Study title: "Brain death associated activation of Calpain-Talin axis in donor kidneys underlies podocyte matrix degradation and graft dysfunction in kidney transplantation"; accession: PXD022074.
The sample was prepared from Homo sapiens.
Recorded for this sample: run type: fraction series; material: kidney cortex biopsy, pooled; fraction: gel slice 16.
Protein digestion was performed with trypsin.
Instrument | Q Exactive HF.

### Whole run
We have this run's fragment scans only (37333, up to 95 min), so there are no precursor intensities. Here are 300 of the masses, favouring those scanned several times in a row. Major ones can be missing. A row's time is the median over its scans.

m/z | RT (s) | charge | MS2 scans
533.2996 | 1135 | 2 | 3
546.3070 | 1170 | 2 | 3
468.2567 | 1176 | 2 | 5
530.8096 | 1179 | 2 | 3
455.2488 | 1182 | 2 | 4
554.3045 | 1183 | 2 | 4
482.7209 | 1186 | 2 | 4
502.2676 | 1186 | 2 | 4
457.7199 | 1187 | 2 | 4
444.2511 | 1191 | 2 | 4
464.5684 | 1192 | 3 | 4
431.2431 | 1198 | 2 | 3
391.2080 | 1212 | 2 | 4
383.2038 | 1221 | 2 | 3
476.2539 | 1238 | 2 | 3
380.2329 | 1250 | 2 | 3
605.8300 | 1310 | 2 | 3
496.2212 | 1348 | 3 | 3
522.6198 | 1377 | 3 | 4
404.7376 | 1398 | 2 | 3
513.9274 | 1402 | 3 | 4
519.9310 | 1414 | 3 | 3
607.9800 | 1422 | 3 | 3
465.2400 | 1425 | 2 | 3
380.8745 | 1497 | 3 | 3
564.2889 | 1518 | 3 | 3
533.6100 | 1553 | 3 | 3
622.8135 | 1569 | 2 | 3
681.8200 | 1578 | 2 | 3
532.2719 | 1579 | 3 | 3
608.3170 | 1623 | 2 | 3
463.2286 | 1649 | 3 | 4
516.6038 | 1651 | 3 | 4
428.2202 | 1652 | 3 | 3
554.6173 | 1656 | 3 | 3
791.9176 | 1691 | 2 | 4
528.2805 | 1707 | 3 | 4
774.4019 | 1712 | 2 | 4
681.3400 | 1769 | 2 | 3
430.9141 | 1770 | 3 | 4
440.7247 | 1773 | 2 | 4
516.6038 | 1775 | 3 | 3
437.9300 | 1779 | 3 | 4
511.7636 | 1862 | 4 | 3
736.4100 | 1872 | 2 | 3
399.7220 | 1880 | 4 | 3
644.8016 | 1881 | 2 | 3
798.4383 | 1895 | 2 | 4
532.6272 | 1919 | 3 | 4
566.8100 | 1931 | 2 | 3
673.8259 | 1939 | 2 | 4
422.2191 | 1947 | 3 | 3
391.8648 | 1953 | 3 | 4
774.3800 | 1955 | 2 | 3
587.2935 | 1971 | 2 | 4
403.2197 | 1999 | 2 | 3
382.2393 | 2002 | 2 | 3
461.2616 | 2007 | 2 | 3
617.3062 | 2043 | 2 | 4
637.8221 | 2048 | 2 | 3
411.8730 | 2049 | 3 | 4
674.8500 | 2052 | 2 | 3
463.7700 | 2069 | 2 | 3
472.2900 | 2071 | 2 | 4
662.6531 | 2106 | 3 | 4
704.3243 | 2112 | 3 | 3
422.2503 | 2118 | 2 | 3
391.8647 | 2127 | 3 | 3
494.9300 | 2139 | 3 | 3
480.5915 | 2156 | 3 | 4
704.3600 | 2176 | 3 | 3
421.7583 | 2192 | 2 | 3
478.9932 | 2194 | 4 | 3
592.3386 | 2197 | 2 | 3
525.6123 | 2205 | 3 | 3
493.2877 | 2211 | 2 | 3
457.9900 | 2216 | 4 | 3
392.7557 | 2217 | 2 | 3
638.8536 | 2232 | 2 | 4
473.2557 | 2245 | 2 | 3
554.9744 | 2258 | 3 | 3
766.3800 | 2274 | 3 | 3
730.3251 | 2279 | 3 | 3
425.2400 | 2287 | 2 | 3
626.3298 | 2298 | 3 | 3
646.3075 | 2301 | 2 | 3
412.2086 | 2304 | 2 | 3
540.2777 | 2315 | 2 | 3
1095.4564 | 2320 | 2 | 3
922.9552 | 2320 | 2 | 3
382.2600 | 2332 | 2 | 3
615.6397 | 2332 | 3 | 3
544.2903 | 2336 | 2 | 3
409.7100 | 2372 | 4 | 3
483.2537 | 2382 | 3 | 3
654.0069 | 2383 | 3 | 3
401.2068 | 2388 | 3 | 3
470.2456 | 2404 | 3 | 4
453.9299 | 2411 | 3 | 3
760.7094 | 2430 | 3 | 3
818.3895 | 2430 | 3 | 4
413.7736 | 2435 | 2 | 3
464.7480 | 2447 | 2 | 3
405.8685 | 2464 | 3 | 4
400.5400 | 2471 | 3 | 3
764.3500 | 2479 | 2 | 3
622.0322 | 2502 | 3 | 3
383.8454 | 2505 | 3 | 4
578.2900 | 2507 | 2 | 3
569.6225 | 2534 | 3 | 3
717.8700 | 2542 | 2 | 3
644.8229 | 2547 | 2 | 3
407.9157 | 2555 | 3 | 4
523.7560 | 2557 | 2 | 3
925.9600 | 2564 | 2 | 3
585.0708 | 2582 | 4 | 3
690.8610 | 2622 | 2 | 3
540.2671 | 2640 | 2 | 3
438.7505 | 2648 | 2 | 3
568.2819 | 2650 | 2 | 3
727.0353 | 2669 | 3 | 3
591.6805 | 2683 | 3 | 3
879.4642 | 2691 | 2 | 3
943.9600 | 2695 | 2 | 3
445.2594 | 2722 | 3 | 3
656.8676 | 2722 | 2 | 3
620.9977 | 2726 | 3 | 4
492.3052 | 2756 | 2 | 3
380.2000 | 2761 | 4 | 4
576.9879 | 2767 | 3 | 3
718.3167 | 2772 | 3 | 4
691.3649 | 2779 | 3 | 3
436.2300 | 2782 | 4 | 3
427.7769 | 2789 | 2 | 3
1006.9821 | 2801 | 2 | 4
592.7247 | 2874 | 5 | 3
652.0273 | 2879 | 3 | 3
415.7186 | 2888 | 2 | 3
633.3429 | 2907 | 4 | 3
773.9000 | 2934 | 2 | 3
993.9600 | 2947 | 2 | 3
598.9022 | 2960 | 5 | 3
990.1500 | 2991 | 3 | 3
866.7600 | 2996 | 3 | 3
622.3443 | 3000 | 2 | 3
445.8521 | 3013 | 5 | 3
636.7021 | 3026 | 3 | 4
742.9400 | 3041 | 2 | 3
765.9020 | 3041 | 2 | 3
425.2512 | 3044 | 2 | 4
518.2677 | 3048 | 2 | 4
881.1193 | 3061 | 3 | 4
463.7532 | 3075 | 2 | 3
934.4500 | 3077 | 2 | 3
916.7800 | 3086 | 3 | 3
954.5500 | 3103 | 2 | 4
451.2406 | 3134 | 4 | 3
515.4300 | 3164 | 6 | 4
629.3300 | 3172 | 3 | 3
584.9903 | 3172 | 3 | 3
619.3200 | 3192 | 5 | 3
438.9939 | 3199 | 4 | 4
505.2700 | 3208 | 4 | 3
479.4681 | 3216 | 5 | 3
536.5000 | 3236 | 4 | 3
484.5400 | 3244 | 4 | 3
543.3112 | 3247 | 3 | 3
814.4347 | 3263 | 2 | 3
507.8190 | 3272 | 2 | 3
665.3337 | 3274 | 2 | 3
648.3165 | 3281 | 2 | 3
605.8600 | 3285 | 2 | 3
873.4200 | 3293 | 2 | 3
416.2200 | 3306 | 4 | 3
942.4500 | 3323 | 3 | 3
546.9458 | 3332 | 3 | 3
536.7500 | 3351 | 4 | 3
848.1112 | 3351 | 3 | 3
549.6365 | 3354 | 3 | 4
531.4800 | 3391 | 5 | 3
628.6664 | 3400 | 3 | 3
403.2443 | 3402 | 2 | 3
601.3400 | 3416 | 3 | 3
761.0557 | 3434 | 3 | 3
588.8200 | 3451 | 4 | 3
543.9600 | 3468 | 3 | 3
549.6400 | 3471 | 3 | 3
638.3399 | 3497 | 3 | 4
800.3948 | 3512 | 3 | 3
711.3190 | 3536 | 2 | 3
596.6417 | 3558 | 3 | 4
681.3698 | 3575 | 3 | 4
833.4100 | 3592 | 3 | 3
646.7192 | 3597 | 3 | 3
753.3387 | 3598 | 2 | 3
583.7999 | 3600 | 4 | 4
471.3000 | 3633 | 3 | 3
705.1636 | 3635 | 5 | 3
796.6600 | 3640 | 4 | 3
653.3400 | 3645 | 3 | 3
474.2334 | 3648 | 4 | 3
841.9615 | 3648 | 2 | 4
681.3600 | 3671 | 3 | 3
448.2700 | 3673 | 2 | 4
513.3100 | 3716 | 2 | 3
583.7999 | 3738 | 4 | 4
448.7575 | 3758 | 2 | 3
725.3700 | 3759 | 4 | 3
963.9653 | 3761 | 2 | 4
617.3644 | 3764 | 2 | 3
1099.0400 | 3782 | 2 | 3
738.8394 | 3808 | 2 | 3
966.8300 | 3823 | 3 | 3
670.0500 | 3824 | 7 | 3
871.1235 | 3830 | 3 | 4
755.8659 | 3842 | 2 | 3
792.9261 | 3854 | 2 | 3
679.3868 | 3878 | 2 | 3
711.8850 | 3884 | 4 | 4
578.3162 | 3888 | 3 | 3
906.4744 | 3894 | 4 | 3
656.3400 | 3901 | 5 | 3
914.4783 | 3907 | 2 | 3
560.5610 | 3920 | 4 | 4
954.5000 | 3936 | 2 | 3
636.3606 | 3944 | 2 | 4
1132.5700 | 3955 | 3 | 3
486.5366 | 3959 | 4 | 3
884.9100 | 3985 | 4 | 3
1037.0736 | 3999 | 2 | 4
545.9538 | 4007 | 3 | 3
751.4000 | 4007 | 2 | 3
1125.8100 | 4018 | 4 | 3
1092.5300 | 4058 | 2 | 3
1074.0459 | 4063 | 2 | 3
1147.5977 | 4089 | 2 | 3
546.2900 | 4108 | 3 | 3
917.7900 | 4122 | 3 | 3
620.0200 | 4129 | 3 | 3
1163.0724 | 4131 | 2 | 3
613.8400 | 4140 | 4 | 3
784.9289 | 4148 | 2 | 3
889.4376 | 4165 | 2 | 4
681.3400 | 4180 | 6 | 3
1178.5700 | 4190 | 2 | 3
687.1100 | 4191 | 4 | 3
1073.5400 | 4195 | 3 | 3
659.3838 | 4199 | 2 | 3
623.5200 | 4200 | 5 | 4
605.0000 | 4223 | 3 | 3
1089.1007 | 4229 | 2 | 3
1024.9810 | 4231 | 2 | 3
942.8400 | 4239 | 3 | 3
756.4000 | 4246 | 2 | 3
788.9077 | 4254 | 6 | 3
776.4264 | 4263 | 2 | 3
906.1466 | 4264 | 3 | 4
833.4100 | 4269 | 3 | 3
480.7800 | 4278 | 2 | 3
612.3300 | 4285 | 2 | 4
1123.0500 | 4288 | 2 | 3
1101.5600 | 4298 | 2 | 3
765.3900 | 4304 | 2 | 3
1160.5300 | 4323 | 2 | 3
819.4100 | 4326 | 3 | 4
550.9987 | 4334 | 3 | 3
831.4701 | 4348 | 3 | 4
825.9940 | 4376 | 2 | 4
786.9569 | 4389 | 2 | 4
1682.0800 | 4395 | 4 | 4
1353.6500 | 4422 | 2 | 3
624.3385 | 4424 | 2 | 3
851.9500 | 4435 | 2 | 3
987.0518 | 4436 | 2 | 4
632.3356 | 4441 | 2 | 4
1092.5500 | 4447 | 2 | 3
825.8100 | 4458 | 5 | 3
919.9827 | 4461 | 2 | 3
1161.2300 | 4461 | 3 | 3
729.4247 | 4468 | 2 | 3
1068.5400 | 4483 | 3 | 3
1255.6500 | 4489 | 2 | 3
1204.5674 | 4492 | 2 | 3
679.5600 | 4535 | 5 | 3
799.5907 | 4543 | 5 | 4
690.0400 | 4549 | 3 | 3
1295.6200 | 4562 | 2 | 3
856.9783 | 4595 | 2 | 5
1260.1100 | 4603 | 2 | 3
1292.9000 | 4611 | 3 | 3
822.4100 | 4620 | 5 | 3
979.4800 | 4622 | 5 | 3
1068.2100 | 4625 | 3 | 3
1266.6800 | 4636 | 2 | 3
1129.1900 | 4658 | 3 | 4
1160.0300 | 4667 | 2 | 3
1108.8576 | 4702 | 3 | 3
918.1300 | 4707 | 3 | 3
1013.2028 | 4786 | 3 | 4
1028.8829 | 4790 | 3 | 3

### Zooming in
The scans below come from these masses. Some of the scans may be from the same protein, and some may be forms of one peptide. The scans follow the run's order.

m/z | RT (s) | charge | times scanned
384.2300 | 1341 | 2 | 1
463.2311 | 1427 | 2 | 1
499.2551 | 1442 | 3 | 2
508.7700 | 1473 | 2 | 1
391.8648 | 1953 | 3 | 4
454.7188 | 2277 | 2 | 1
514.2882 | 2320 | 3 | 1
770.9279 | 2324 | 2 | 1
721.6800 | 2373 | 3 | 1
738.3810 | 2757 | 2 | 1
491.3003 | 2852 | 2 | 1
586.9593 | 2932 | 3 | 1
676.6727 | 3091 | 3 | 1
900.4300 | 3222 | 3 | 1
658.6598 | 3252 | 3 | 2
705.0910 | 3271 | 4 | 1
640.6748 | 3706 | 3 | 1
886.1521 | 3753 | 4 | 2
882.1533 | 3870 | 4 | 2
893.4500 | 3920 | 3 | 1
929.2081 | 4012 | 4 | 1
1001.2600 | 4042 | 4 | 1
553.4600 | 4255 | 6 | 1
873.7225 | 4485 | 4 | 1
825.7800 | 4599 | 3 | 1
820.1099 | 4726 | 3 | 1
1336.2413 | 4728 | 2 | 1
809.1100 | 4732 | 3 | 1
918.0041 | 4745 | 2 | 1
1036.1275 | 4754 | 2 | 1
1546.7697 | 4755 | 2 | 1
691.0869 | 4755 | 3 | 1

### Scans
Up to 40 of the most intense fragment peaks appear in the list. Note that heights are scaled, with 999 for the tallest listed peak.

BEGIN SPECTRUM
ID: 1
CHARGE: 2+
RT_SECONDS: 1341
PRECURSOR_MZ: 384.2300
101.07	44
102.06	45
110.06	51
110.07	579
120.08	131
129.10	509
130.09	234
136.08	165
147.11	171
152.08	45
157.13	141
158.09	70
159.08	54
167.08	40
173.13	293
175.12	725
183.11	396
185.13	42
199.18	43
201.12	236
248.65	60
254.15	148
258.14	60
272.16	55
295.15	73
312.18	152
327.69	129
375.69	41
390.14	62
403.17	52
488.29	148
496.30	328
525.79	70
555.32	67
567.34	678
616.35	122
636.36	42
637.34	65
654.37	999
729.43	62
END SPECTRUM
Potential peptides:
1. ISAIAHR (near certain, 99%)
From: Glycerophosphodiester phosphodiesterase 1 (GDE1, Q9NZC3)
Assignments:
ion	m/z
H immonium	110.07
internal-AI-28	157.13
y(1)-17	158.09
internal-SA	159.08
a(2)	173.13
y(1)	175.12
b(2)-18	183.11
internal-AI	185.13
b(2)	201.12
y(4)^2	248.65
b(3)-18	254.15
b(3)	272.16
y(2)-17	295.15
y(2)	312.18
y(6)^2	327.69
y(4)	496.30
y(5)	567.34
y(6)-18	636.36
y(6)-17	637.34
y(6)	654.37

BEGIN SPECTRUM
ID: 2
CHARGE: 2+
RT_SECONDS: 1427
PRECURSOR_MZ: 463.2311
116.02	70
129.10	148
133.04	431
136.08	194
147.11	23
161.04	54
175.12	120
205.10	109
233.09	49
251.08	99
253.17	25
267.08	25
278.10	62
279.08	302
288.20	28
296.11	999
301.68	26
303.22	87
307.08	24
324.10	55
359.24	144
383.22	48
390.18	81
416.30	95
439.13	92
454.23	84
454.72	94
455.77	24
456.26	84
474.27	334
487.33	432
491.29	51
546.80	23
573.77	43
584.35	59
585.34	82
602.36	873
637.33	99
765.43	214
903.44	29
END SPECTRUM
Potential peptides:
1. C[+57.0215]YDALRK (near certain, 99%)
From: 2-oxoisovalerate dehydrogenase subunit beta, mitochondrial (BCKDHB, P21953)
Assignments:
ion	m/z
y(1)-18	129.10
a(1)	133.04
Y immonium	136.08
y(1)	147.11
a(2)	296.11
y(5)^2	301.68
y(2)	303.22
b(2)	324.10
y(6)^2	383.22
b(6)^2	390.18
y(3)	416.30
b(3)	439.13
precursor-18^2	454.23
precursor-17^2	454.72
internal-DALR	456.26
y(4)	487.33
y(5)-18	584.35
y(5)-17	585.34
y(5)	602.36
y(6)	765.43

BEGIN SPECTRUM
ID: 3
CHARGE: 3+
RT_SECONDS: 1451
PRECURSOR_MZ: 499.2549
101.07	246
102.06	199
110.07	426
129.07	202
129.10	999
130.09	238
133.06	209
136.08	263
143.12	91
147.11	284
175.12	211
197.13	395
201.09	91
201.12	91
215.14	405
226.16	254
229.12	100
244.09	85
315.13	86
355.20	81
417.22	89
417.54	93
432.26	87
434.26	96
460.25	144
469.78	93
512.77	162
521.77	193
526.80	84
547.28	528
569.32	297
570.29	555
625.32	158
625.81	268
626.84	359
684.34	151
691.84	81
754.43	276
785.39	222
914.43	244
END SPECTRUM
Potential peptides:
1. IDQPKETHSIGRD (near certain, 99%)
From: Ester hydrolase C11orf54 (C11orf54, Q9H0W9)
Assignments:
ion	m/z
Q immonium	101.07
E immonium	102.06
H immonium	110.07
a(2)	201.12
b(2)	229.12
internal-PKE	355.20
y(4)	460.25
y(9)^2	521.77
y(5)	547.28
y(10)^2	570.29
y(11)-18^2	625.32
y(11)-17^2	625.81
y(6)	684.34
y(12)^2	691.84
y(7)	785.39
y(8)	914.43

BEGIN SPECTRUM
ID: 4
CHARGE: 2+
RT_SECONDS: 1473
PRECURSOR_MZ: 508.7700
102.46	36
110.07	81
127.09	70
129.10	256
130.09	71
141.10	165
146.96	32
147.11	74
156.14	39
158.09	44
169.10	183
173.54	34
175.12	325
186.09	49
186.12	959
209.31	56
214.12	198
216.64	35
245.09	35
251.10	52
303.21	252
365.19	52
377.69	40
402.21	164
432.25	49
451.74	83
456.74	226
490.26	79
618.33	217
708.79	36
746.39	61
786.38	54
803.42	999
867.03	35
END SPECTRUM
Potential peptides:
1. NVGQWEKR (near certain, 99%)
From: 11-beta-hydroxysteroid dehydrogenase type 2 (HSD11B2, P80365)
Assignments:
ion	m/z
y(1)-17	158.09
y(1)	175.12
internal-GQ	186.09
a(2)	186.12
b(2)	214.12
y(2)	303.21
y(5)-17^2	365.19
y(6)^2	402.21
y(3)	432.25
y(7)^2	451.74
y(4)	618.33
y(5)	746.39
y(6)-17	786.38
y(6)	803.42

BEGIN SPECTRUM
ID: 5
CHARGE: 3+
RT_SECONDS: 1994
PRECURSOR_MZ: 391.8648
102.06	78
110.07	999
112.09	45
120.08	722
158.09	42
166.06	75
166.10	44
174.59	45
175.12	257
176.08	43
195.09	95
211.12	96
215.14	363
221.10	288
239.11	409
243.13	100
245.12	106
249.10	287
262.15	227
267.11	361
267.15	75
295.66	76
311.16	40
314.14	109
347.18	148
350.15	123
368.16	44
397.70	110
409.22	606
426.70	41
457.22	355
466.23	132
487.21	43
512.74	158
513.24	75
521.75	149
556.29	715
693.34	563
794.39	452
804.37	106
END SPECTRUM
Potential peptides:
1. LEHTHFFSR (near certain, 99%)
From: Ester hydrolase C11orf54 (C11orf54, Q9H0W9)
Assignments:
ion	m/z
E immonium	102.06
H immonium	110.07
R-17 immonium	112.09
F immonium	120.08
y(1)-17	158.09
y(1)	175.12
internal-HT-28	211.12
a(2)	215.14
internal-HT-18	221.10
internal-HT	239.11
b(2)	243.13
y(2)-17	245.12
internal-EH-18	249.10
y(2)	262.15
internal-EH	267.11
y(7)^3	311.16
y(5)^2	347.18
internal-EHT-18	350.15
internal-EHT	368.16
y(6)^2	397.70
y(3)	409.22
y(7)-18^2	457.22
y(7)^2	466.23
y(8)-18^2	521.75
y(4)	556.29
y(5)	693.34
y(6)	794.39

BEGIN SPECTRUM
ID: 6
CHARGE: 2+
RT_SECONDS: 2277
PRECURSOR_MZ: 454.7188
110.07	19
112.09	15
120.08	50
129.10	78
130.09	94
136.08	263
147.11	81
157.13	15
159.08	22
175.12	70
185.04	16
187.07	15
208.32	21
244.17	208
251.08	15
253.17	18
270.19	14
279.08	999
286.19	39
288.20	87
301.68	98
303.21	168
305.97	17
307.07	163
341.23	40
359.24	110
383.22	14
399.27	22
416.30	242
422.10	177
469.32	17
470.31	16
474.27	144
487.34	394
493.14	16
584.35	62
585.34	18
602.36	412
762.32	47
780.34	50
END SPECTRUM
Against scan 2, this peptide measures about 17.02 Da lighter. Shared peaks include scan 2's y(1), y(2), y(3), y(4), y(5), y(5)^2 and y(6)^2. Shifted by that mass: that scan's b(2) to 307.07, b(3) to 422.10.
Potential peptides:
1. C[+39.9949]YDALRK (very likely, 90%)
From: 2-oxoisovalerate dehydrogenase subunit beta, mitochondrial (BCKDHB, P21953)
Assignments:
ion	m/z
R-17 immonium	112.09
y(1)-18	129.10
y(1)-17	130.09
Y immonium	136.08
y(1)	147.11
internal-DA-28	159.08
internal-DA	187.07
y(4)^2	244.17
internal-LR	270.19
a(2)	279.08
y(2)-17	286.19
y(5)^2	301.68
y(2)	303.21
b(2)	307.07
internal-ALR	341.23
y(6)^2	383.22
y(3)-17	399.27
y(3)	416.30
b(3)	422.10
y(4)-18	469.32
y(4)-17	470.31
y(4)	487.34
b(4)	493.14
y(5)-18	584.35
y(5)-17	585.34
y(5)	602.36
b(6)	762.32

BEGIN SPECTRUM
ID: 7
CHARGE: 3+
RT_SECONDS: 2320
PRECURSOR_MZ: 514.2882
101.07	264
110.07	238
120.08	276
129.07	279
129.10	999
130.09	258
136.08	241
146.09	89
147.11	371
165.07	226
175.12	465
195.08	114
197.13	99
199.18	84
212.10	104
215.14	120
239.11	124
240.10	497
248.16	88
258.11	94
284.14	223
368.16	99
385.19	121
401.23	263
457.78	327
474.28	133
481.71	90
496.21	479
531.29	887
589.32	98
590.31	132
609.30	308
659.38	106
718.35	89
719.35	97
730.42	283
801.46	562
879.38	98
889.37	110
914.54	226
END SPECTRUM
Potential peptides:
1. QQQEILAAKPWTK (near certain, 99%)
From: COP9 signalosome complex subunit 5 (COPS5, Q92905)
Assignments:
ion	m/z
a(1)	101.07
y(1)-18	129.10
y(1)-17	130.09
y(1)	147.11
b(2)-18	239.11
b(2)-17	240.10
y(2)	248.16
internal-QE	258.11
internal-PW	284.14
b(3)-17	368.16
b(3)	385.19
y(7)^2	401.23
y(8)^2	457.78
b(4)-18	496.21
y(4)	531.29
b(5)-18	609.30
y(5)	659.38
y(6)	730.42
y(7)	801.46
y(8)	914.54

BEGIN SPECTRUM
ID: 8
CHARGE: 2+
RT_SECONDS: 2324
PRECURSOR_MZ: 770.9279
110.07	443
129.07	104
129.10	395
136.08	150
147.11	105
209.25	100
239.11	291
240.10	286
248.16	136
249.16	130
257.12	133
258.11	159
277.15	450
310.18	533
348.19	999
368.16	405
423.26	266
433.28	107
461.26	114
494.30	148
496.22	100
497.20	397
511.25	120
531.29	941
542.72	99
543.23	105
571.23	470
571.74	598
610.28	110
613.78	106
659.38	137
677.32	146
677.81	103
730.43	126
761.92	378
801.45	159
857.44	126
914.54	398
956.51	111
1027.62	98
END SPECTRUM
The same neutral mass as scan 7, at another charge and at about the same time. Shared peaks include that scan's y(1), y(2), y(4), y(5), y(6), y(7) and y(8).
Potential peptides:
1. QQQEILAAKPWTK (near certain, 99%)
From: COP9 signalosome complex subunit 5 (COPS5, Q92905)
Assignments:
ion	m/z
y(1)-18	129.10
y(1)	147.11
b(2)-18	239.11
b(2)-17	240.10
y(2)	248.16
b(2)	257.12
internal-QE	258.11
b(3)-17	368.16
b(4)-18	496.22
b(4)-17	497.20
y(4)	531.29
b(5)-17	610.28
y(5)	659.38
y(6)	730.43
precursor-18^2	761.92
y(7)	801.45
y(8)	914.54
y(9)	1027.62

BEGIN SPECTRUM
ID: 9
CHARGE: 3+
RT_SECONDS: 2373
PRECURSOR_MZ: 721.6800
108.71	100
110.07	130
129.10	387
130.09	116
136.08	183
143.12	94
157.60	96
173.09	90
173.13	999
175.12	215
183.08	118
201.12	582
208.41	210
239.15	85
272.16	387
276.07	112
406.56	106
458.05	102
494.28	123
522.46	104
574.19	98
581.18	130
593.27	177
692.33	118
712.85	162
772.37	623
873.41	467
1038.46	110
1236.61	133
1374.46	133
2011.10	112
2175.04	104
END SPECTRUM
Potential peptides:
1. SIAVYYDNPHMVPPDKC[+57.0215]R isolated at M+1 (likely, 75%)
2. anything else (long shot, 25%)
From: Testis-expressed protein 264 (TEX264, Q9Y6I9), if the peptide is right
Assignments:
ion	m/z
H immonium	110.07
Y immonium	136.08
a(2)	173.13
y(1)	175.12
b(2)	201.12
b(3)	272.16
y(17)^3	692.33
y(6)	772.37
y(10)	1236.61

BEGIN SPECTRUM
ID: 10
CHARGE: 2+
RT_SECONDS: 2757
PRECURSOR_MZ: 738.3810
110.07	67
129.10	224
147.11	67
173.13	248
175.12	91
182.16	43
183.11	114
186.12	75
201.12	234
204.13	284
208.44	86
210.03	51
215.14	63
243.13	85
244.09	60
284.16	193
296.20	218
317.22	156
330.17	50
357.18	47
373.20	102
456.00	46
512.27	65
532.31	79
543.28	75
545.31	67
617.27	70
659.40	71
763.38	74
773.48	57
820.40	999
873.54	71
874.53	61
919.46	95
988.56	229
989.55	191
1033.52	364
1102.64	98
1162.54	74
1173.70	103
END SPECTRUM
Potential peptides:
1. ISLENVGC[+57.0215]ASQIGK (near certain, 99%)
From: Protein phosphatase Mn(2+)-dependent 1K (PPM1K, Q8N3J5)
Assignments:
ion	m/z
y(1)-18	129.10
y(1)	147.11
a(2)	173.13
b(2)-18	183.11
y(2)-18	186.12
b(2)	201.12
y(2)	204.13
internal-LE-28	215.14
internal-LE	243.13
internal-EN	244.09
b(3)-18	296.20
y(3)	317.22
internal-SLE	330.17
internal-LEN	357.18
y(5)	532.31
y(7)	763.38
y(8)	820.40
y(9)	919.46
y(10)	1033.52
y(11)	1162.54

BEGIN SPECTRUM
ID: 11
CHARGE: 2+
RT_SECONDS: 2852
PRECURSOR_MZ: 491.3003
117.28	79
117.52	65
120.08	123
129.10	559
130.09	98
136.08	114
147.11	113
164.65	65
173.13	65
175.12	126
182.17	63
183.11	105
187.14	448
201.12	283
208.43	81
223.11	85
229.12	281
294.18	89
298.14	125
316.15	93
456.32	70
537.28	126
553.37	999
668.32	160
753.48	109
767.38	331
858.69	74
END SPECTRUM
Potential peptides:
1. LDSLPPVIK (very likely, 85%)
2. anything else (long shot, 15%)
From: Nucleoporin Nup37 (NUP37, Q8NFH4)
Assignments:
ion	m/z
y(1)-18	129.10
y(1)-17	130.09
y(1)	147.11
a(2)	201.12
b(2)	229.12
internal-PPV	294.18
b(3)-18	298.14
b(3)	316.15
y(4)	456.32
y(5)	553.37
y(7)	753.48

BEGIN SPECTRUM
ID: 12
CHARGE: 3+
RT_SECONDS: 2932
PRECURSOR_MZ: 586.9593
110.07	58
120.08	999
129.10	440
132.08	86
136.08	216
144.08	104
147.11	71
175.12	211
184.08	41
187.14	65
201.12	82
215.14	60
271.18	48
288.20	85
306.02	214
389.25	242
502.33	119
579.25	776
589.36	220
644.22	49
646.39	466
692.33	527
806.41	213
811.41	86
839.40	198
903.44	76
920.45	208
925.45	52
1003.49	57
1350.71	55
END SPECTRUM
Potential peptides:
1. YRSGDLFNC[+57.0215]GSLTIR (near certain, 99%)
From: 2-oxoisovalerate dehydrogenase subunit beta, mitochondrial (BCKDHB, P21953)
Assignments:
ion	m/z
F immonium	120.08
Y immonium	136.08
y(1)	175.12
internal-LT-28	187.14
internal-SL	201.12
internal-LT	215.14
y(2)-17	271.18
y(2)	288.20
y(3)	389.25
y(4)	502.33
b(5)	579.25
y(5)	589.36
y(6)	646.39
b(6)	692.33
y(7)	806.41
b(7)	839.40
y(8)-17	903.44
y(8)	920.45

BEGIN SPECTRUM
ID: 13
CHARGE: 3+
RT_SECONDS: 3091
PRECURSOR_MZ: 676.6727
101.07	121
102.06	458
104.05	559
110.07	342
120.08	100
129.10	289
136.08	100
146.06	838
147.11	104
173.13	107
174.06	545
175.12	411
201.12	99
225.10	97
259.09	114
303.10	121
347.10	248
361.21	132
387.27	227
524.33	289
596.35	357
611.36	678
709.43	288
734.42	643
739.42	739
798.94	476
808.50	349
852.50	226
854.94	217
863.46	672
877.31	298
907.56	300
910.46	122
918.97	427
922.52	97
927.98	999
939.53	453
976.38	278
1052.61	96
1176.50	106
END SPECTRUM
Potential peptides:
1. [+42.0106]-MEEEC[+57.0215]RVLSIQSHVIR (near certain, 99%)
From: Pyridoxal kinase (PDXK, O00764)
Assignments:
ion	m/z
Q immonium	101.07
E immonium	102.06
M immonium	104.05
H immonium	110.07
a(1)	146.06
internal-LS-28	173.13
b(1)	174.06
y(1)	175.12
internal-LS	201.12
internal-SH	225.10
internal-EE	259.09
b(2)	303.10
y(6)-18^2	361.21
y(3)	387.27
y(4)	524.33
y(5)	611.36
y(12)^2	734.42
y(6)	739.42
y(13)^2	798.94
y(7)	852.50
y(14)-17^2	854.94
y(14)^2	863.46
b(6)	877.31
y(15)-18^2	918.97
y(8)-17	922.52
y(15)^2	927.98
y(8)	939.53
b(7)	976.38
y(9)	1052.61
b(9)	1176.50

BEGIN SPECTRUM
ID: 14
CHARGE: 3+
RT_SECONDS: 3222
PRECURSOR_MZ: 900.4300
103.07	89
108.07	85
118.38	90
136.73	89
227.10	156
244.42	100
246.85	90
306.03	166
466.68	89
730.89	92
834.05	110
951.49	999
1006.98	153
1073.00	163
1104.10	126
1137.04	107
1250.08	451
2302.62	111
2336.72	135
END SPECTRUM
Potential peptides:
1. QAPEENQPTNESLQEEWIPFRR isolated at M+1 (long shot, 35%)
2. Q[+0.9840]APEENQPTNESLQEEWIPFRR (long shot, 15%)
3. QAPEEN[+0.9840]QPTNESLQEEWIPFRR (long shot, 10%)
4. anything else (toss-up, 40%)
The extra dalton could be deamidation or an isotope peak.
From: Platelet-activating factor acetylhydrolase 2, cytoplasmic (PAFAH2, Q99487), if the peptide is right
Assignments for the leading candidate:
ion	m/z
internal-PE	227.10
y(11)^2	730.89
y(15)^2	951.49
y(16)-17^2	1006.98
y(18)^2	1137.04
y(20)^2	1250.08

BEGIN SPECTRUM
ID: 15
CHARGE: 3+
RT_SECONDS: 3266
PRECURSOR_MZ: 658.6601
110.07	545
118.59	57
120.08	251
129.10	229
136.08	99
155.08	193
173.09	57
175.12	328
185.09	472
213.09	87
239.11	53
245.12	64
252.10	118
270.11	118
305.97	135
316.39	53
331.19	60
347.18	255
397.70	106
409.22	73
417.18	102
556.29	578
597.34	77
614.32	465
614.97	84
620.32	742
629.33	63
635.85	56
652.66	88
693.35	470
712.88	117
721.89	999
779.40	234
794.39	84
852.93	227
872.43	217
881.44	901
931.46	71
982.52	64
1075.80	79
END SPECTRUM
Compared with scan 5, this peptide measures about 800.39 Da heavier. Shared peaks include that scan's y(1), y(3), y(4), y(5), y(5)^2, y(6) and y(6)^2.
Potential peptides:
1. DPGFDLRLEHTHFFSR (near certain, 99%)
From: Ester hydrolase C11orf54 (C11orf54, Q9H0W9)
Assignments:
ion	m/z
H immonium	110.07
F immonium	120.08
internal-PG	155.08
y(1)	175.12
a(2)	185.09
b(2)	213.09
y(2)-17	245.12
b(3)-18	252.10
b(3)	270.11
y(5)^2	347.18
y(6)^2	397.70
y(3)	409.22
b(4)	417.18
y(4)	556.29
y(15)^3	620.32
precursor-18^3	652.66
y(5)	693.35
y(11)-18^2	712.88
y(11)^2	721.89
y(12)^2	779.40
y(6)	794.39
y(13)^2	852.93
y(14)^2	881.44
y(7)	931.46

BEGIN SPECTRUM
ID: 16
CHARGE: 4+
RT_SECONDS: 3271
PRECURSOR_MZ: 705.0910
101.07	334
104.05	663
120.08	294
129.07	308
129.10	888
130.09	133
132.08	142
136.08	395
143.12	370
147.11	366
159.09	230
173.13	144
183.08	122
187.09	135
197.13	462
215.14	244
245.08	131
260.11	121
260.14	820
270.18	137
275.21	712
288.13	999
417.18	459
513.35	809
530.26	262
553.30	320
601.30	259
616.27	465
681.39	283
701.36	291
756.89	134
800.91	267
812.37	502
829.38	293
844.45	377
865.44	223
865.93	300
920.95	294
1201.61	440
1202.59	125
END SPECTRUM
Potential peptides:
1. TWELANNMQEAQSIDEIYKYDKK (near certain, 99%)
From: COP9 signalosome complex subunit 5 (COPS5, Q92905)
Assignments:
ion	m/z
Q immonium	101.07
M immonium	104.05
y(1)-18	129.10
y(1)-17	130.09
Y immonium	136.08
y(1)	147.11
W immonium	159.09
internal-DE	245.08
a(2)	260.14
y(2)	275.21
b(2)	288.13
b(3)	417.18
b(4)	530.26
y(4)	553.30
b(5)	601.30
y(5)	681.39
y(11)^2	701.36
y(12)-17^2	756.89
y(13)^2	800.91
b(7)	829.38
y(6)	844.45
y(14)^2	865.44
y(15)-17^2	920.95
y(9)	1201.61

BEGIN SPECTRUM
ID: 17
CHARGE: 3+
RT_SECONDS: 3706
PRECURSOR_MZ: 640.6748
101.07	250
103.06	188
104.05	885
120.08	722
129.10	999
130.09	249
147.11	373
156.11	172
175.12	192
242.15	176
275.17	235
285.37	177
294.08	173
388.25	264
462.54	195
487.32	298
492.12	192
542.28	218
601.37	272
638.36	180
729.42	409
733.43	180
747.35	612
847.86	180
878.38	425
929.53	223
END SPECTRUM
Potential peptides:
1. MKGELGMMLSLQNVIQK (near certain, 99%)
From: Armadillo repeat-containing protein 1 (ARMC1, Q9NVT9)
Assignments:
ion	m/z
Q immonium	101.07
M immonium	104.05
y(1)-18	129.10
y(1)-17	130.09
y(1)	147.11
internal-LQ	242.15
y(2)	275.17
y(3)	388.25
y(4)	487.32
y(5)	601.37
y(6)	729.42
b(7)	747.35
b(8)	878.38
y(8)	929.53

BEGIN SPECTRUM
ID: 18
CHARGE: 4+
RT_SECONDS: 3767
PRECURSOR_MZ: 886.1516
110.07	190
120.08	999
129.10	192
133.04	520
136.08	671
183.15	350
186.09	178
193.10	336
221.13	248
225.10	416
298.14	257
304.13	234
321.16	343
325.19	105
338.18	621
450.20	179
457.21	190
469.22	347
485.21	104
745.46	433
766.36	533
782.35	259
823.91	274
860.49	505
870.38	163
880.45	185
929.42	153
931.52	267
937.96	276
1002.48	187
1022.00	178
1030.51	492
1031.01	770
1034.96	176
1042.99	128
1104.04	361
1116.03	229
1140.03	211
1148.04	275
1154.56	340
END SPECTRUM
Potential peptides:
1. SHIMPAEFSSC[+57.0215]PLNSDEEVNKWLHFYEM[+15.9949]K (very likely, 90%)
From: Ester hydrolase C11orf54 (C11orf54, Q9H0W9)
Assignments:
ion	m/z
H immonium	110.07
F immonium	120.08
y(1)-18	129.10
C(cam) immonium	133.04
Y immonium	136.08
b(2)	225.10
internal-PAE	298.14
internal-PLN	325.19
b(3)	338.18
b(8)^2	457.21
b(4)	469.22
internal-C[+57.0215]PLN	485.21
b(7)	766.36
y(6)	870.38
y(16)^2	1042.99
y(18)^2	1148.04

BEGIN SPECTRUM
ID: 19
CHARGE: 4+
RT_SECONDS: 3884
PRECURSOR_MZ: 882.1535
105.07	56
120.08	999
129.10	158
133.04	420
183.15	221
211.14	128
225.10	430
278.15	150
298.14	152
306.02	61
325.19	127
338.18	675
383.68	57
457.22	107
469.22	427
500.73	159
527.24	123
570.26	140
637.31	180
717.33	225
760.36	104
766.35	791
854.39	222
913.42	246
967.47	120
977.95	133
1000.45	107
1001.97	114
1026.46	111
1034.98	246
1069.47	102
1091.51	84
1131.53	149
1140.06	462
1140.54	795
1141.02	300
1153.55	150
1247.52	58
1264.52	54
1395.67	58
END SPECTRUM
Compared with scan 18, this peptide measures about 15.99 Da lighter. Recurring here: that scan's b(2), b(3), b(4), b(7) and b(8)^2. Shifted by that mass, divided by the ion's charge: scan 18's y(6) to 854.39, y(16)^2 to 1034.98, y(18)^2 to 1140.06.
Potential peptides:
1. SHIMPAEFSSC[+57.0215]PLNSDEEVNKWLHFYEMK (near certain, 99%)
From: Ester hydrolase C11orf54 (C11orf54, Q9H0W9)
Assignments:
ion	m/z
F immonium	120.08
y(1)-18	129.10
C(cam) immonium	133.04
internal-PL-28	183.15
internal-PL	211.14
b(2)	225.10
y(2)	278.15
internal-PAE	298.14
internal-PLN	325.19
b(3)	338.18
b(7)^2	383.68
b(8)^2	457.22
b(4)	469.22
b(9)^2	500.73
y(4)	570.26
b(6)	637.31
y(5)	717.33
y(18)^3	760.36
b(7)	766.35
y(6)	854.39
b(8)	913.42
y(7)	967.47
y(15)^2	977.95
b(9)	1000.45
y(16)-17^2	1026.46
y(16)^2	1034.98
b(10)-18	1069.47
y(17)^2	1091.51
y(18)-17^2	1131.53
y(18)^2	1140.06
y(8)	1153.55
b(11)	1247.52
y(10)	1395.67

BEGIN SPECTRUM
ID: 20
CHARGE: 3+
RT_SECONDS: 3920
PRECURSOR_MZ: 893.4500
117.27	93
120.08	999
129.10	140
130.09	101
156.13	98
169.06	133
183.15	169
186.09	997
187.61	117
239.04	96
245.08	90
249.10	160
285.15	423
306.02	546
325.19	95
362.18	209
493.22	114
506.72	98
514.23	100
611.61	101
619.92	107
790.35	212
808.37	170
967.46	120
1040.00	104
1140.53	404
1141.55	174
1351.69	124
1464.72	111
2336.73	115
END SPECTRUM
Potential peptides:
1. GQVLNSDELQELYEGLRLNNMNK isolated at M+1 (toss-up, 60%)
2. anything else (toss-up, 40%)
From: Pyridoxal kinase (PDXK, O00764), if the peptide is right
Assignments:
ion	m/z
y(1)-18	129.10
y(1)-17	130.09
b(2)-17	169.06
b(2)	186.09
b(3)	285.15
y(17)^2	1040.00
y(19)^2	1140.53
y(11)	1351.69

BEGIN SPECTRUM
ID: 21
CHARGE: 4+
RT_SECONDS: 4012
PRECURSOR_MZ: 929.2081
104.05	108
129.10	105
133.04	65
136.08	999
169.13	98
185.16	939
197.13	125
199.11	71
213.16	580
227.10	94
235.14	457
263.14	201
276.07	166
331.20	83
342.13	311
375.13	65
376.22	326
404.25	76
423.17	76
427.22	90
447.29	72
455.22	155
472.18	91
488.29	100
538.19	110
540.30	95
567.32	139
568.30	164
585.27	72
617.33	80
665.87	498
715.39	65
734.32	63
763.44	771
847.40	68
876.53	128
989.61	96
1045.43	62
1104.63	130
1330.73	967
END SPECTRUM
Potential peptides:
1. LVYVC[+57.0215]DPVLGDKWDGEGSMYVPEDLLPVYKEK (very likely, 90%)
From: Pyridoxal kinase (PDXK, O00764)
Assignments:
ion	m/z
M immonium	104.05
y(1)-18	129.10
C(cam) immonium	133.04
Y immonium	136.08
internal-PV-28	169.13
a(2)	185.16
internal-PV	197.13
internal-PE-28	199.11
b(2)	213.16
internal-PE	227.10
internal-VY-28	235.14
internal-VY	263.14
internal-C[+57.0215]D	276.07
internal-PED	342.13
internal-VC[+57.0215]D	375.13
b(3)	376.22
y(3)	404.25
internal-YVC[+57.0215]	423.17
internal-PEDL	455.22
internal-VC[+57.0215]DP	472.18
internal-PVYK	488.29
internal-YVC[+57.0215]D	538.19
y(4)	567.32
internal-PEDLL	568.30
internal-PVYKE	617.33
y(11)^2	665.87
y(6)	763.44
b(7)	847.40
y(7)	876.53
y(8)	989.61
y(9)	1104.63
y(11)	1330.73

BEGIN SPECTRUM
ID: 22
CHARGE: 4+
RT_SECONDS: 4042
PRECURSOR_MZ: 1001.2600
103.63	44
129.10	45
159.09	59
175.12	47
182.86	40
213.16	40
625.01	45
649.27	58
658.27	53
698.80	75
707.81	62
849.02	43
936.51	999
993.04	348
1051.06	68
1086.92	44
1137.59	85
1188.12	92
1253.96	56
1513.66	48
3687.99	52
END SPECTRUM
Potential peptides:
1. VMDMLHSMGPDTVVITSSDLPSPQGSNYLIVLGSQRR isolated at M+1 (toss-up, 60%)
2. anything else (toss-up, 40%)
From: Pyridoxal kinase (PDXK, O00764), if the peptide is right
Assignments:
ion	m/z
y(1)	175.12
internal-VI	213.16
b(12)-18^2	649.27
b(12)^2	658.27
b(13)-18^2	698.80
b(13)^2	707.81
y(17)^2	936.51
y(18)^2	993.04
y(21)^2	1137.59
y(22)^2	1188.12
b(14)	1513.66

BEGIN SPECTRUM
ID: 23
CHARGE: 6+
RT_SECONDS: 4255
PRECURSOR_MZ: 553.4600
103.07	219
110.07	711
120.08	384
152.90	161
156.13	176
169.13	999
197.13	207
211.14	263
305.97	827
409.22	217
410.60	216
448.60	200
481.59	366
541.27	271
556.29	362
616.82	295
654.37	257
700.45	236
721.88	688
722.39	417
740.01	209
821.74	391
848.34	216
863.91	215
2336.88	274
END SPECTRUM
Potential peptides:
1. APLVC[+57.0215]LPVFVSRDPGFDLRLEHTHFFSR isolated at M+3 (toss-up, 60%)
2. anything else (toss-up, 40%)
From: Ester hydrolase C11orf54 (C11orf54, Q9H0W9), if the peptide is right
Assignments:
ion	m/z
H immonium	110.07
F immonium	120.08
internal-PV-28	169.13
internal-PV	197.13
internal-PL	211.14
y(3)	409.22
y(11)^3	481.59
b(5)	541.27
y(4)	556.29
b(6)	654.37
y(11)^2	721.88
y(20)^3	821.74

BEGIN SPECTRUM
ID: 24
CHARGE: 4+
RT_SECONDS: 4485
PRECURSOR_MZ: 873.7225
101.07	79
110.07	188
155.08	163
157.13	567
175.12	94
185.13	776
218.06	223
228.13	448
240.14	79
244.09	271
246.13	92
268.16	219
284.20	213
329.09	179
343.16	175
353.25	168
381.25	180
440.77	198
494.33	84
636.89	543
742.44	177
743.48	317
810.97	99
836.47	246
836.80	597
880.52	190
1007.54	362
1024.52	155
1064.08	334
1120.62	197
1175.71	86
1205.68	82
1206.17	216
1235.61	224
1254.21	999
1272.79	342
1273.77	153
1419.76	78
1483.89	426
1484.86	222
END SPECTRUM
Potential peptides:
1. AIVQDQGC[+57.0215]LPGLILFMDHPNPPVVHSALLALR (very likely, 90%)
From: Armadillo repeat-containing protein 1 (ARMC1, Q9NVT9)
Assignments:
ion	m/z
Q immonium	101.07
H immonium	110.07
internal-PG	155.08
a(2)	157.13
y(1)	175.12
b(2)	185.13
internal-GC[+57.0215]	218.06
internal-VQ	228.13
internal-QD	244.09
internal-LPG	268.16
b(3)	284.20
internal-VQD	343.16
internal-LPGL	381.25
y(8)^2	440.77
y(12)^2	636.89
y(14)^2	742.44
y(7)	743.48
y(15)^2	810.97
y(23)^3	836.47
y(23)^3 13C	836.80
y(18)^2	1007.54
y(19)^2	1064.08
y(20)^2	1120.62
y(11)	1175.71
y(22)^2	1205.68
b(12)-17	1235.61
y(23)^2	1254.21
y(12)	1272.79
y(14)	1483.89

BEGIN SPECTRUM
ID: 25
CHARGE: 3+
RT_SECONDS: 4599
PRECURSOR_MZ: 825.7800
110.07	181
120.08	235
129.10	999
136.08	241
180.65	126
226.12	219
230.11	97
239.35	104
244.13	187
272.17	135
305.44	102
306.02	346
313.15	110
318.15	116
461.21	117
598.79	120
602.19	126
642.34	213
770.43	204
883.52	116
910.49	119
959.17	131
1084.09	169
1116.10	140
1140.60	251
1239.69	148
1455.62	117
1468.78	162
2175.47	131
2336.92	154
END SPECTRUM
Potential peptides:
1. DKSFLAM[+15.9949]VVDIVQELKQQNPR isolated at M+1 (very likely, 90%)
From: Pyridoxal kinase (PDXK, O00764)
Assignments:
ion	m/z
F immonium	120.08
b(2)-18	226.12
b(2)	244.13
y(2)	272.17
b(3)-18	313.15
internal-AM[+15.9949]V	318.15
b(4)-17	461.21
y(5)	642.34
y(6)	770.43
y(7)	883.52
y(19)^2	1116.10
y(9)	1140.60
y(10)	1239.69

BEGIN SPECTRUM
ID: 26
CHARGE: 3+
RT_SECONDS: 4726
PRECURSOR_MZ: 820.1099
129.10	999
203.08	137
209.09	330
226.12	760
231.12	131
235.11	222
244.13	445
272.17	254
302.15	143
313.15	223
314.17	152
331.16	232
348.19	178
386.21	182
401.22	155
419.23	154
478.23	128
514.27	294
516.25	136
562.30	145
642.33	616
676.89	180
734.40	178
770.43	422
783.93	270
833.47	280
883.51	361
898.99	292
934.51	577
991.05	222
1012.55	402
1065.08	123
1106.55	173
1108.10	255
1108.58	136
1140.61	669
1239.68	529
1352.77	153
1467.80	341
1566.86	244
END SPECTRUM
Potential peptides:
1. DKSFLAMVVDIVQELKQQNPR (near certain, 99%)
From: Pyridoxal kinase (PDXK, O00764)
Assignments:
ion	m/z
internal-AM	203.08
b(2)-18	226.12
internal-MV	231.12
internal-SF	235.11
b(2)	244.13
y(2)	272.17
internal-AMV	302.15
b(3)-18	313.15
internal-VVD	314.17
b(3)	331.16
internal-SFL	348.19
y(3)	386.21
internal-AMVV	401.22
internal-SFLA	419.23
b(4)	478.23
y(4)	514.27
y(9)-17^2	562.30
y(5)	642.33
y(11)^2	676.89
y(12)^2	734.40
y(6)	770.43
y(13)^2	783.93
y(14)^2	833.47
y(7)	883.51
y(15)^2	898.99
y(16)^2	934.51
y(17)^2	991.05
y(8)	1012.55
b(10)	1106.55
y(19)^2	1108.10
y(9)	1140.61
y(10)	1239.68
y(11)	1352.77
y(12)	1467.80
y(13)	1566.86

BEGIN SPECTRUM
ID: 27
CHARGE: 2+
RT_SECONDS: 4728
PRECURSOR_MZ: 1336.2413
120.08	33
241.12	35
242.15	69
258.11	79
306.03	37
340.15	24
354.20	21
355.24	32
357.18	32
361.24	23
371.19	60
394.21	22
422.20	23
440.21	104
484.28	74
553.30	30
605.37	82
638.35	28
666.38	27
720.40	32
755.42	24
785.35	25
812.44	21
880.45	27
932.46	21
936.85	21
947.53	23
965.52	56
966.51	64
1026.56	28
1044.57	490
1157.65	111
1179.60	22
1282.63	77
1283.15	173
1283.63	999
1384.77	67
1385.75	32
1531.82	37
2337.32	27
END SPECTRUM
Potential peptides:
1. ILQEVTAGQTVFNILPGGLDLMTLK (very likely, 90%)
From: Platelet-activating factor acetylhydrolase 2, cytoplasmic (PAFAH2, Q99487)
Assignments:
ion	m/z
F immonium	120.08
b(3)	355.24
internal-QEV	357.18
y(3)	361.24
internal-LQE	371.19
internal-PGGLD	440.21
b(4)	484.28
internal-PGGLDL	553.30
y(5)	605.37
b(6)-18	666.38
y(6)	720.40
b(7)	755.42
b(8)	812.44
y(9)	947.53
y(10)-18	1026.56
y(10)	1044.57
y(11)	1157.65
y(13)	1384.77

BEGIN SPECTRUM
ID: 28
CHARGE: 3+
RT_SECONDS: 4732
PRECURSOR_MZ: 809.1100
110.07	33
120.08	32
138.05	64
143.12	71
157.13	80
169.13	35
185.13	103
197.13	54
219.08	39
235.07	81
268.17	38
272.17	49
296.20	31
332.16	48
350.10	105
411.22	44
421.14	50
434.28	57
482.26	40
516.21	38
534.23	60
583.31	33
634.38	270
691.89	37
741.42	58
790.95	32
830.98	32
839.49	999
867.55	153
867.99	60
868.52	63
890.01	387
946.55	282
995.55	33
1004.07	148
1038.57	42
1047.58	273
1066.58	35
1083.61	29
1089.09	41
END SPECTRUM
Potential peptides:
1. LAM[+15.9949]SDLTPVVDAITDALLAARPR (near certain, 99%)
From: 11-beta-hydroxysteroid dehydrogenase type 2 (HSD11B2, P80365)
Assignments:
ion	m/z
a(2)	157.13
internal-PV-28	169.13
b(2)	185.13
internal-PV	197.13
internal-AM[+15.9949]	219.08
internal-M[+15.9949]S	235.07
b(3)-64	268.17
y(2)	272.17
internal-PVV	296.20
b(3)	332.16
internal-M[+15.9949]SD	350.10
internal-PVVD	411.22
internal-AM[+15.9949]SD	421.14
y(8)^2	434.28
internal-PVVDA	482.26
b(5)-18	516.21
b(5)	534.23
b(6)-64	583.31
y(12)^2	634.38
y(13)^2	691.89
y(14)^2	741.42
y(15)^2	790.95
y(16)-17^2	830.98
y(16)^2	839.49
y(8)	867.55
y(17)^2	890.01
y(18)^2	946.55
y(19)-17^2	995.55
y(19)^2	1004.07
y(20)-18^2	1038.57
y(20)^2	1047.58

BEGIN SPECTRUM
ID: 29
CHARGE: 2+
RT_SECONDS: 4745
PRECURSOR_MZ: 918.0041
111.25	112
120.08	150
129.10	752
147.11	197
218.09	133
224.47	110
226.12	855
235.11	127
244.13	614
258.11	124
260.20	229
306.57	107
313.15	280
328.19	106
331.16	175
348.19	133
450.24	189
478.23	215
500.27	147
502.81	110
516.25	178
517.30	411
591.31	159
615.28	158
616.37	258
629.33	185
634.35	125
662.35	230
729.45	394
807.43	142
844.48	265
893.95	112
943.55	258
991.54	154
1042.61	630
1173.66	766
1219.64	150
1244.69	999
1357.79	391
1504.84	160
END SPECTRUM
Relative to scan 26, this peptide measures about 623.31 Da lighter. Recurring here: that scan's b(2), b(3) and b(4). Shifted by that mass: that scan's y(6) to 147.11 (y(1) here), y(7) to 260.20 (y(2) here), y(9) to 517.30 (y(4) here), y(10) to 616.37 (y(5) here), y(11) to 729.45 (y(6) here).
Potential peptides:
1. DKSFLAMVVDIVQELK (near certain, 99%)
From: Pyridoxal kinase (PDXK, O00764)
Assignments:
ion	m/z
F immonium	120.08
y(1)-18	129.10
y(1)	147.11
b(2)-18	226.12
internal-SF	235.11
b(2)	244.13
internal-QE	258.11
y(2)	260.20
b(3)-18	313.15
internal-VDI	328.19
b(3)	331.16
internal-SFL	348.19
a(4)	450.24
b(4)	478.23
y(4)-17	500.27
y(4)	517.30
b(5)	591.31
y(5)	616.37
a(6)	634.35
b(6)	662.35
y(6)	729.45
y(7)	844.48
y(8)	943.55
b(9)	991.54
y(9)	1042.61
y(10)	1173.66
b(11)	1219.64
y(11)	1244.69
y(12)	1357.79
y(13)	1504.84

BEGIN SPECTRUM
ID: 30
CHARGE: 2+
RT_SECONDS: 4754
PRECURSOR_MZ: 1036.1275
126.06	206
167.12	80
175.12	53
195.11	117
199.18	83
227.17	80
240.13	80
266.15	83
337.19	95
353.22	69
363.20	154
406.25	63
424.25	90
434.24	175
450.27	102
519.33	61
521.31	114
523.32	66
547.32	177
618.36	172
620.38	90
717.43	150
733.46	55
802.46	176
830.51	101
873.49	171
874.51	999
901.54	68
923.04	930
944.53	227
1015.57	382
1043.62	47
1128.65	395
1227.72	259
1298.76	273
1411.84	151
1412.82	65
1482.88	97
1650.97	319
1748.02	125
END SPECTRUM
Potential peptides:
1. LLPPPAALAVLAAAGWIALSR (near certain, 99%)
From: 11-beta-hydroxysteroid dehydrogenase type 2 (HSD11B2, P80365)
Assignments:
ion	m/z
internal-PP-28	167.12
y(1)	175.12
internal-PP	195.11
a(2)	199.18
b(2)	227.17
internal-PAA	240.13
internal-PPA	266.15
internal-PPAA	337.19
internal-PAAL	353.22
internal-PPPA	363.20
internal-PAALA	424.25
internal-PPPAA	434.24
internal-PPAAL	450.27
internal-PPAALA	521.31
internal-PAALAV	523.32
internal-PPPAAL	547.32
y(7)	802.46
y(8)	873.49
y(18)^2	874.51
y(19)^2	923.04
y(9)	944.53
y(10)	1015.57
y(11)	1128.65
y(12)	1227.72
y(13)	1298.76
y(14)	1411.84
y(15)	1482.88
y(17)	1650.97
y(18)	1748.02

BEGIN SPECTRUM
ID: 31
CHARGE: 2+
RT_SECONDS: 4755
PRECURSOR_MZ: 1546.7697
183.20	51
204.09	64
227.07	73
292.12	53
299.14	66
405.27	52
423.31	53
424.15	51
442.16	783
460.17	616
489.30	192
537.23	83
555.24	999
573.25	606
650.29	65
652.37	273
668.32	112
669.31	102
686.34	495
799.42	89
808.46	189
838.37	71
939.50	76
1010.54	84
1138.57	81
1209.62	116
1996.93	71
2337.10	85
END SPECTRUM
Potential peptides:
1. [+42.0106]-DSNTILLPSNPGDVTSMVAQAMGVYGALTK (toss-up, 40%)
2. anything else (toss-up, 60%)
From: Stomatin-like protein 2, mitochondrial (STOML2, Q9UJZ1), if the peptide is right
Assignments:
ion	m/z
b(2)-18	227.07
internal-PSN	299.14
b(4)-18	442.16
b(4)	460.17
y(5)	489.30
b(5)-18	555.24
b(5)	573.25
y(6)	652.37
b(6)-18	668.32
b(6)-17	669.31
b(6)	686.34
b(7)	799.42
y(8)	808.46
y(9)	939.50
y(10)	1010.54
y(23)-18^2	1138.57
y(12)	1209.62

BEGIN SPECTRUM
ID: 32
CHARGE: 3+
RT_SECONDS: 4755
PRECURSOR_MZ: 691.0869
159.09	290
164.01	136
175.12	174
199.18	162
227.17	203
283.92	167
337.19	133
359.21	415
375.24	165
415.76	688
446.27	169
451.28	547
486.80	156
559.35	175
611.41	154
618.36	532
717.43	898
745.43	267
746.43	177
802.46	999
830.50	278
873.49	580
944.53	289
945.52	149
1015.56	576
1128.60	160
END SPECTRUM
The same neutral mass as scan 30, in a different charge state and at about the same time. The peaks in common include scan 30's b(2), y(1), y(7), y(8), y(9) and y(10).
Potential peptides:
1. LLPPPAALAVLAAAGWIALSR (near certain, 99%)
From: 11-beta-hydroxysteroid dehydrogenase type 2 (HSD11B2, P80365)
Assignments:
ion	m/z
W immonium	159.09
y(1)	175.12
a(2)	199.18
b(2)	227.17
y(3)	375.24
y(4)	446.27
y(5)	559.35
y(6)	745.43
y(7)	802.46
y(8)	873.49
y(9)	944.53
y(10)	1015.56

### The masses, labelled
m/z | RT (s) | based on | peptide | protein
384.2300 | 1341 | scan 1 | ISAIAHR | GDE1
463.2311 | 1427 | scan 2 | C[+57.0215]YDALRK | BCKDHB
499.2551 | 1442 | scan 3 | IDQPKETHSIGRD | C11orf54
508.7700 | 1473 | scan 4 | NVGQWEKR | HSD11B2
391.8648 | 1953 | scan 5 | LEHTHFFSR | C11orf54
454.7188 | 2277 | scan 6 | C[+39.9949]YDALRK | BCKDHB
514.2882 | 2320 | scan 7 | QQQEILAAKPWTK | COPS5
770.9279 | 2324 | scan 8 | QQQEILAAKPWTK | COPS5
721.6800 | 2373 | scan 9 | SIAVYYDNPHMVPPDKC[+57.0215]R isolated at M+1 (uncertain) | TEX264, if the peptide is right
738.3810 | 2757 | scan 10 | ISLENVGC[+57.0215]ASQIGK | PPM1K
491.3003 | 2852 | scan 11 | LDSLPPVIK | NUP37
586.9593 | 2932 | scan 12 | YRSGDLFNC[+57.0215]GSLTIR | BCKDHB
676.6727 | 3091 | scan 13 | [+42.0106]-MEEEC[+57.0215]RVLSIQSHVIR | PDXK
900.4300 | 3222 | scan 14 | QAPEENQPTNESLQEEWIPFRR isolated at M+1 (only a guess) | PAFAH2, if the peptide is right
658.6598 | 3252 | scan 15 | DPGFDLRLEHTHFFSR | C11orf54
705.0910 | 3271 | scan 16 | TWELANNMQEAQSIDEIYKYDKK | COPS5
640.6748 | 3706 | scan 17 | MKGELGMMLSLQNVIQK | ARMC1
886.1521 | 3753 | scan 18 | SHIMPAEFSSC[+57.0215]PLNSDEEVNKWLHFYEM[+15.9949]K | C11orf54
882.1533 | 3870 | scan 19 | SHIMPAEFSSC[+57.0215]PLNSDEEVNKWLHFYEMK | C11orf54
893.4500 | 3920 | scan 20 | GQVLNSDELQELYEGLRLNNMNK isolated at M+1 (uncertain) | PDXK, if the peptide is right
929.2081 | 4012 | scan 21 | LVYVC[+57.0215]DPVLGDKWDGEGSMYVPEDLLPVYKEK | PDXK
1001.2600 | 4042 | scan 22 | VMDMLHSMGPDTVVITSSDLPSPQGSNYLIVLGSQRR isolated at M+1 (uncertain) | PDXK, if the peptide is right
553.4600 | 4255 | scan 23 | APLVC[+57.0215]LPVFVSRDPGFDLRLEHTHFFSR isolated at M+3 (uncertain) | C11orf54, if the peptide is right
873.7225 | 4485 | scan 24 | AIVQDQGC[+57.0215]LPGLILFMDHPNPPVVHSALLALR | ARMC1
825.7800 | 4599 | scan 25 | DKSFLAM[+15.9949]VVDIVQELKQQNPR isolated at M+1 | PDXK
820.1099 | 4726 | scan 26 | DKSFLAMVVDIVQELKQQNPR | PDXK
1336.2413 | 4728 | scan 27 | ILQEVTAGQTVFNILPGGLDLMTLK | PAFAH2
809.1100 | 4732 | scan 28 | LAM[+15.9949]SDLTPVVDAITDALLAARPR | HSD11B2
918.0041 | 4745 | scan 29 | DKSFLAMVVDIVQELK | PDXK
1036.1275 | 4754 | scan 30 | LLPPPAALAVLAAAGWIALSR | HSD11B2
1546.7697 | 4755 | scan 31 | [+42.0106]-DSNTILLPSNPGDVTSMVAQAMGVYGALTK (only a guess) | STOML2, if the peptide is right
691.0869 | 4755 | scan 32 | LLPPPAALAVLAAAGWIALSR | HSD11B2

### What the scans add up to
- Scans 2, 6 and 12: 2 peptides of 2-oxoisovalerate dehydrogenase subunit beta, mitochondrial (BCKDHB, P21953). These scans cover residues 169-183 and 382-388 of its 392 residues.
- Scans 3, 5, 15, 18 and 19: 4 peptides of Ester hydrolase C11orf54 (C11orf54, Q9H0W9). These scans cover residues 216-244, 257-272 and 303-315 of its 315 residues. Scan 23 may belong here too.
- Scans 4, 28, 30 and 32: 3 peptides of 11-beta-hydroxysteroid dehydrogenase type 2 (HSD11B2, P80365). These scans cover residues 51-71, 272-279 and 313-335 of its 405 residues.
- Scans 7, 8 and 16: 2 peptides of COP9 signalosome complex subunit 5 (COPS5, Q92905). These scans cover residues 12-47 of its 334 residues.
- Scans 13, 21, 25, 26 and 29: 4 peptides of Pyridoxal kinase (PDXK, O00764). These scans cover residues 1-16 and 87-139 of its 312 residues. Scans 20 and 22 may belong here too.
- Scans 17 and 24: 2 peptides of Armadillo repeat-containing protein 1 (ARMC1, Q9NVT9). These scans cover residues 33-64 and 76-92 of its 282 residues.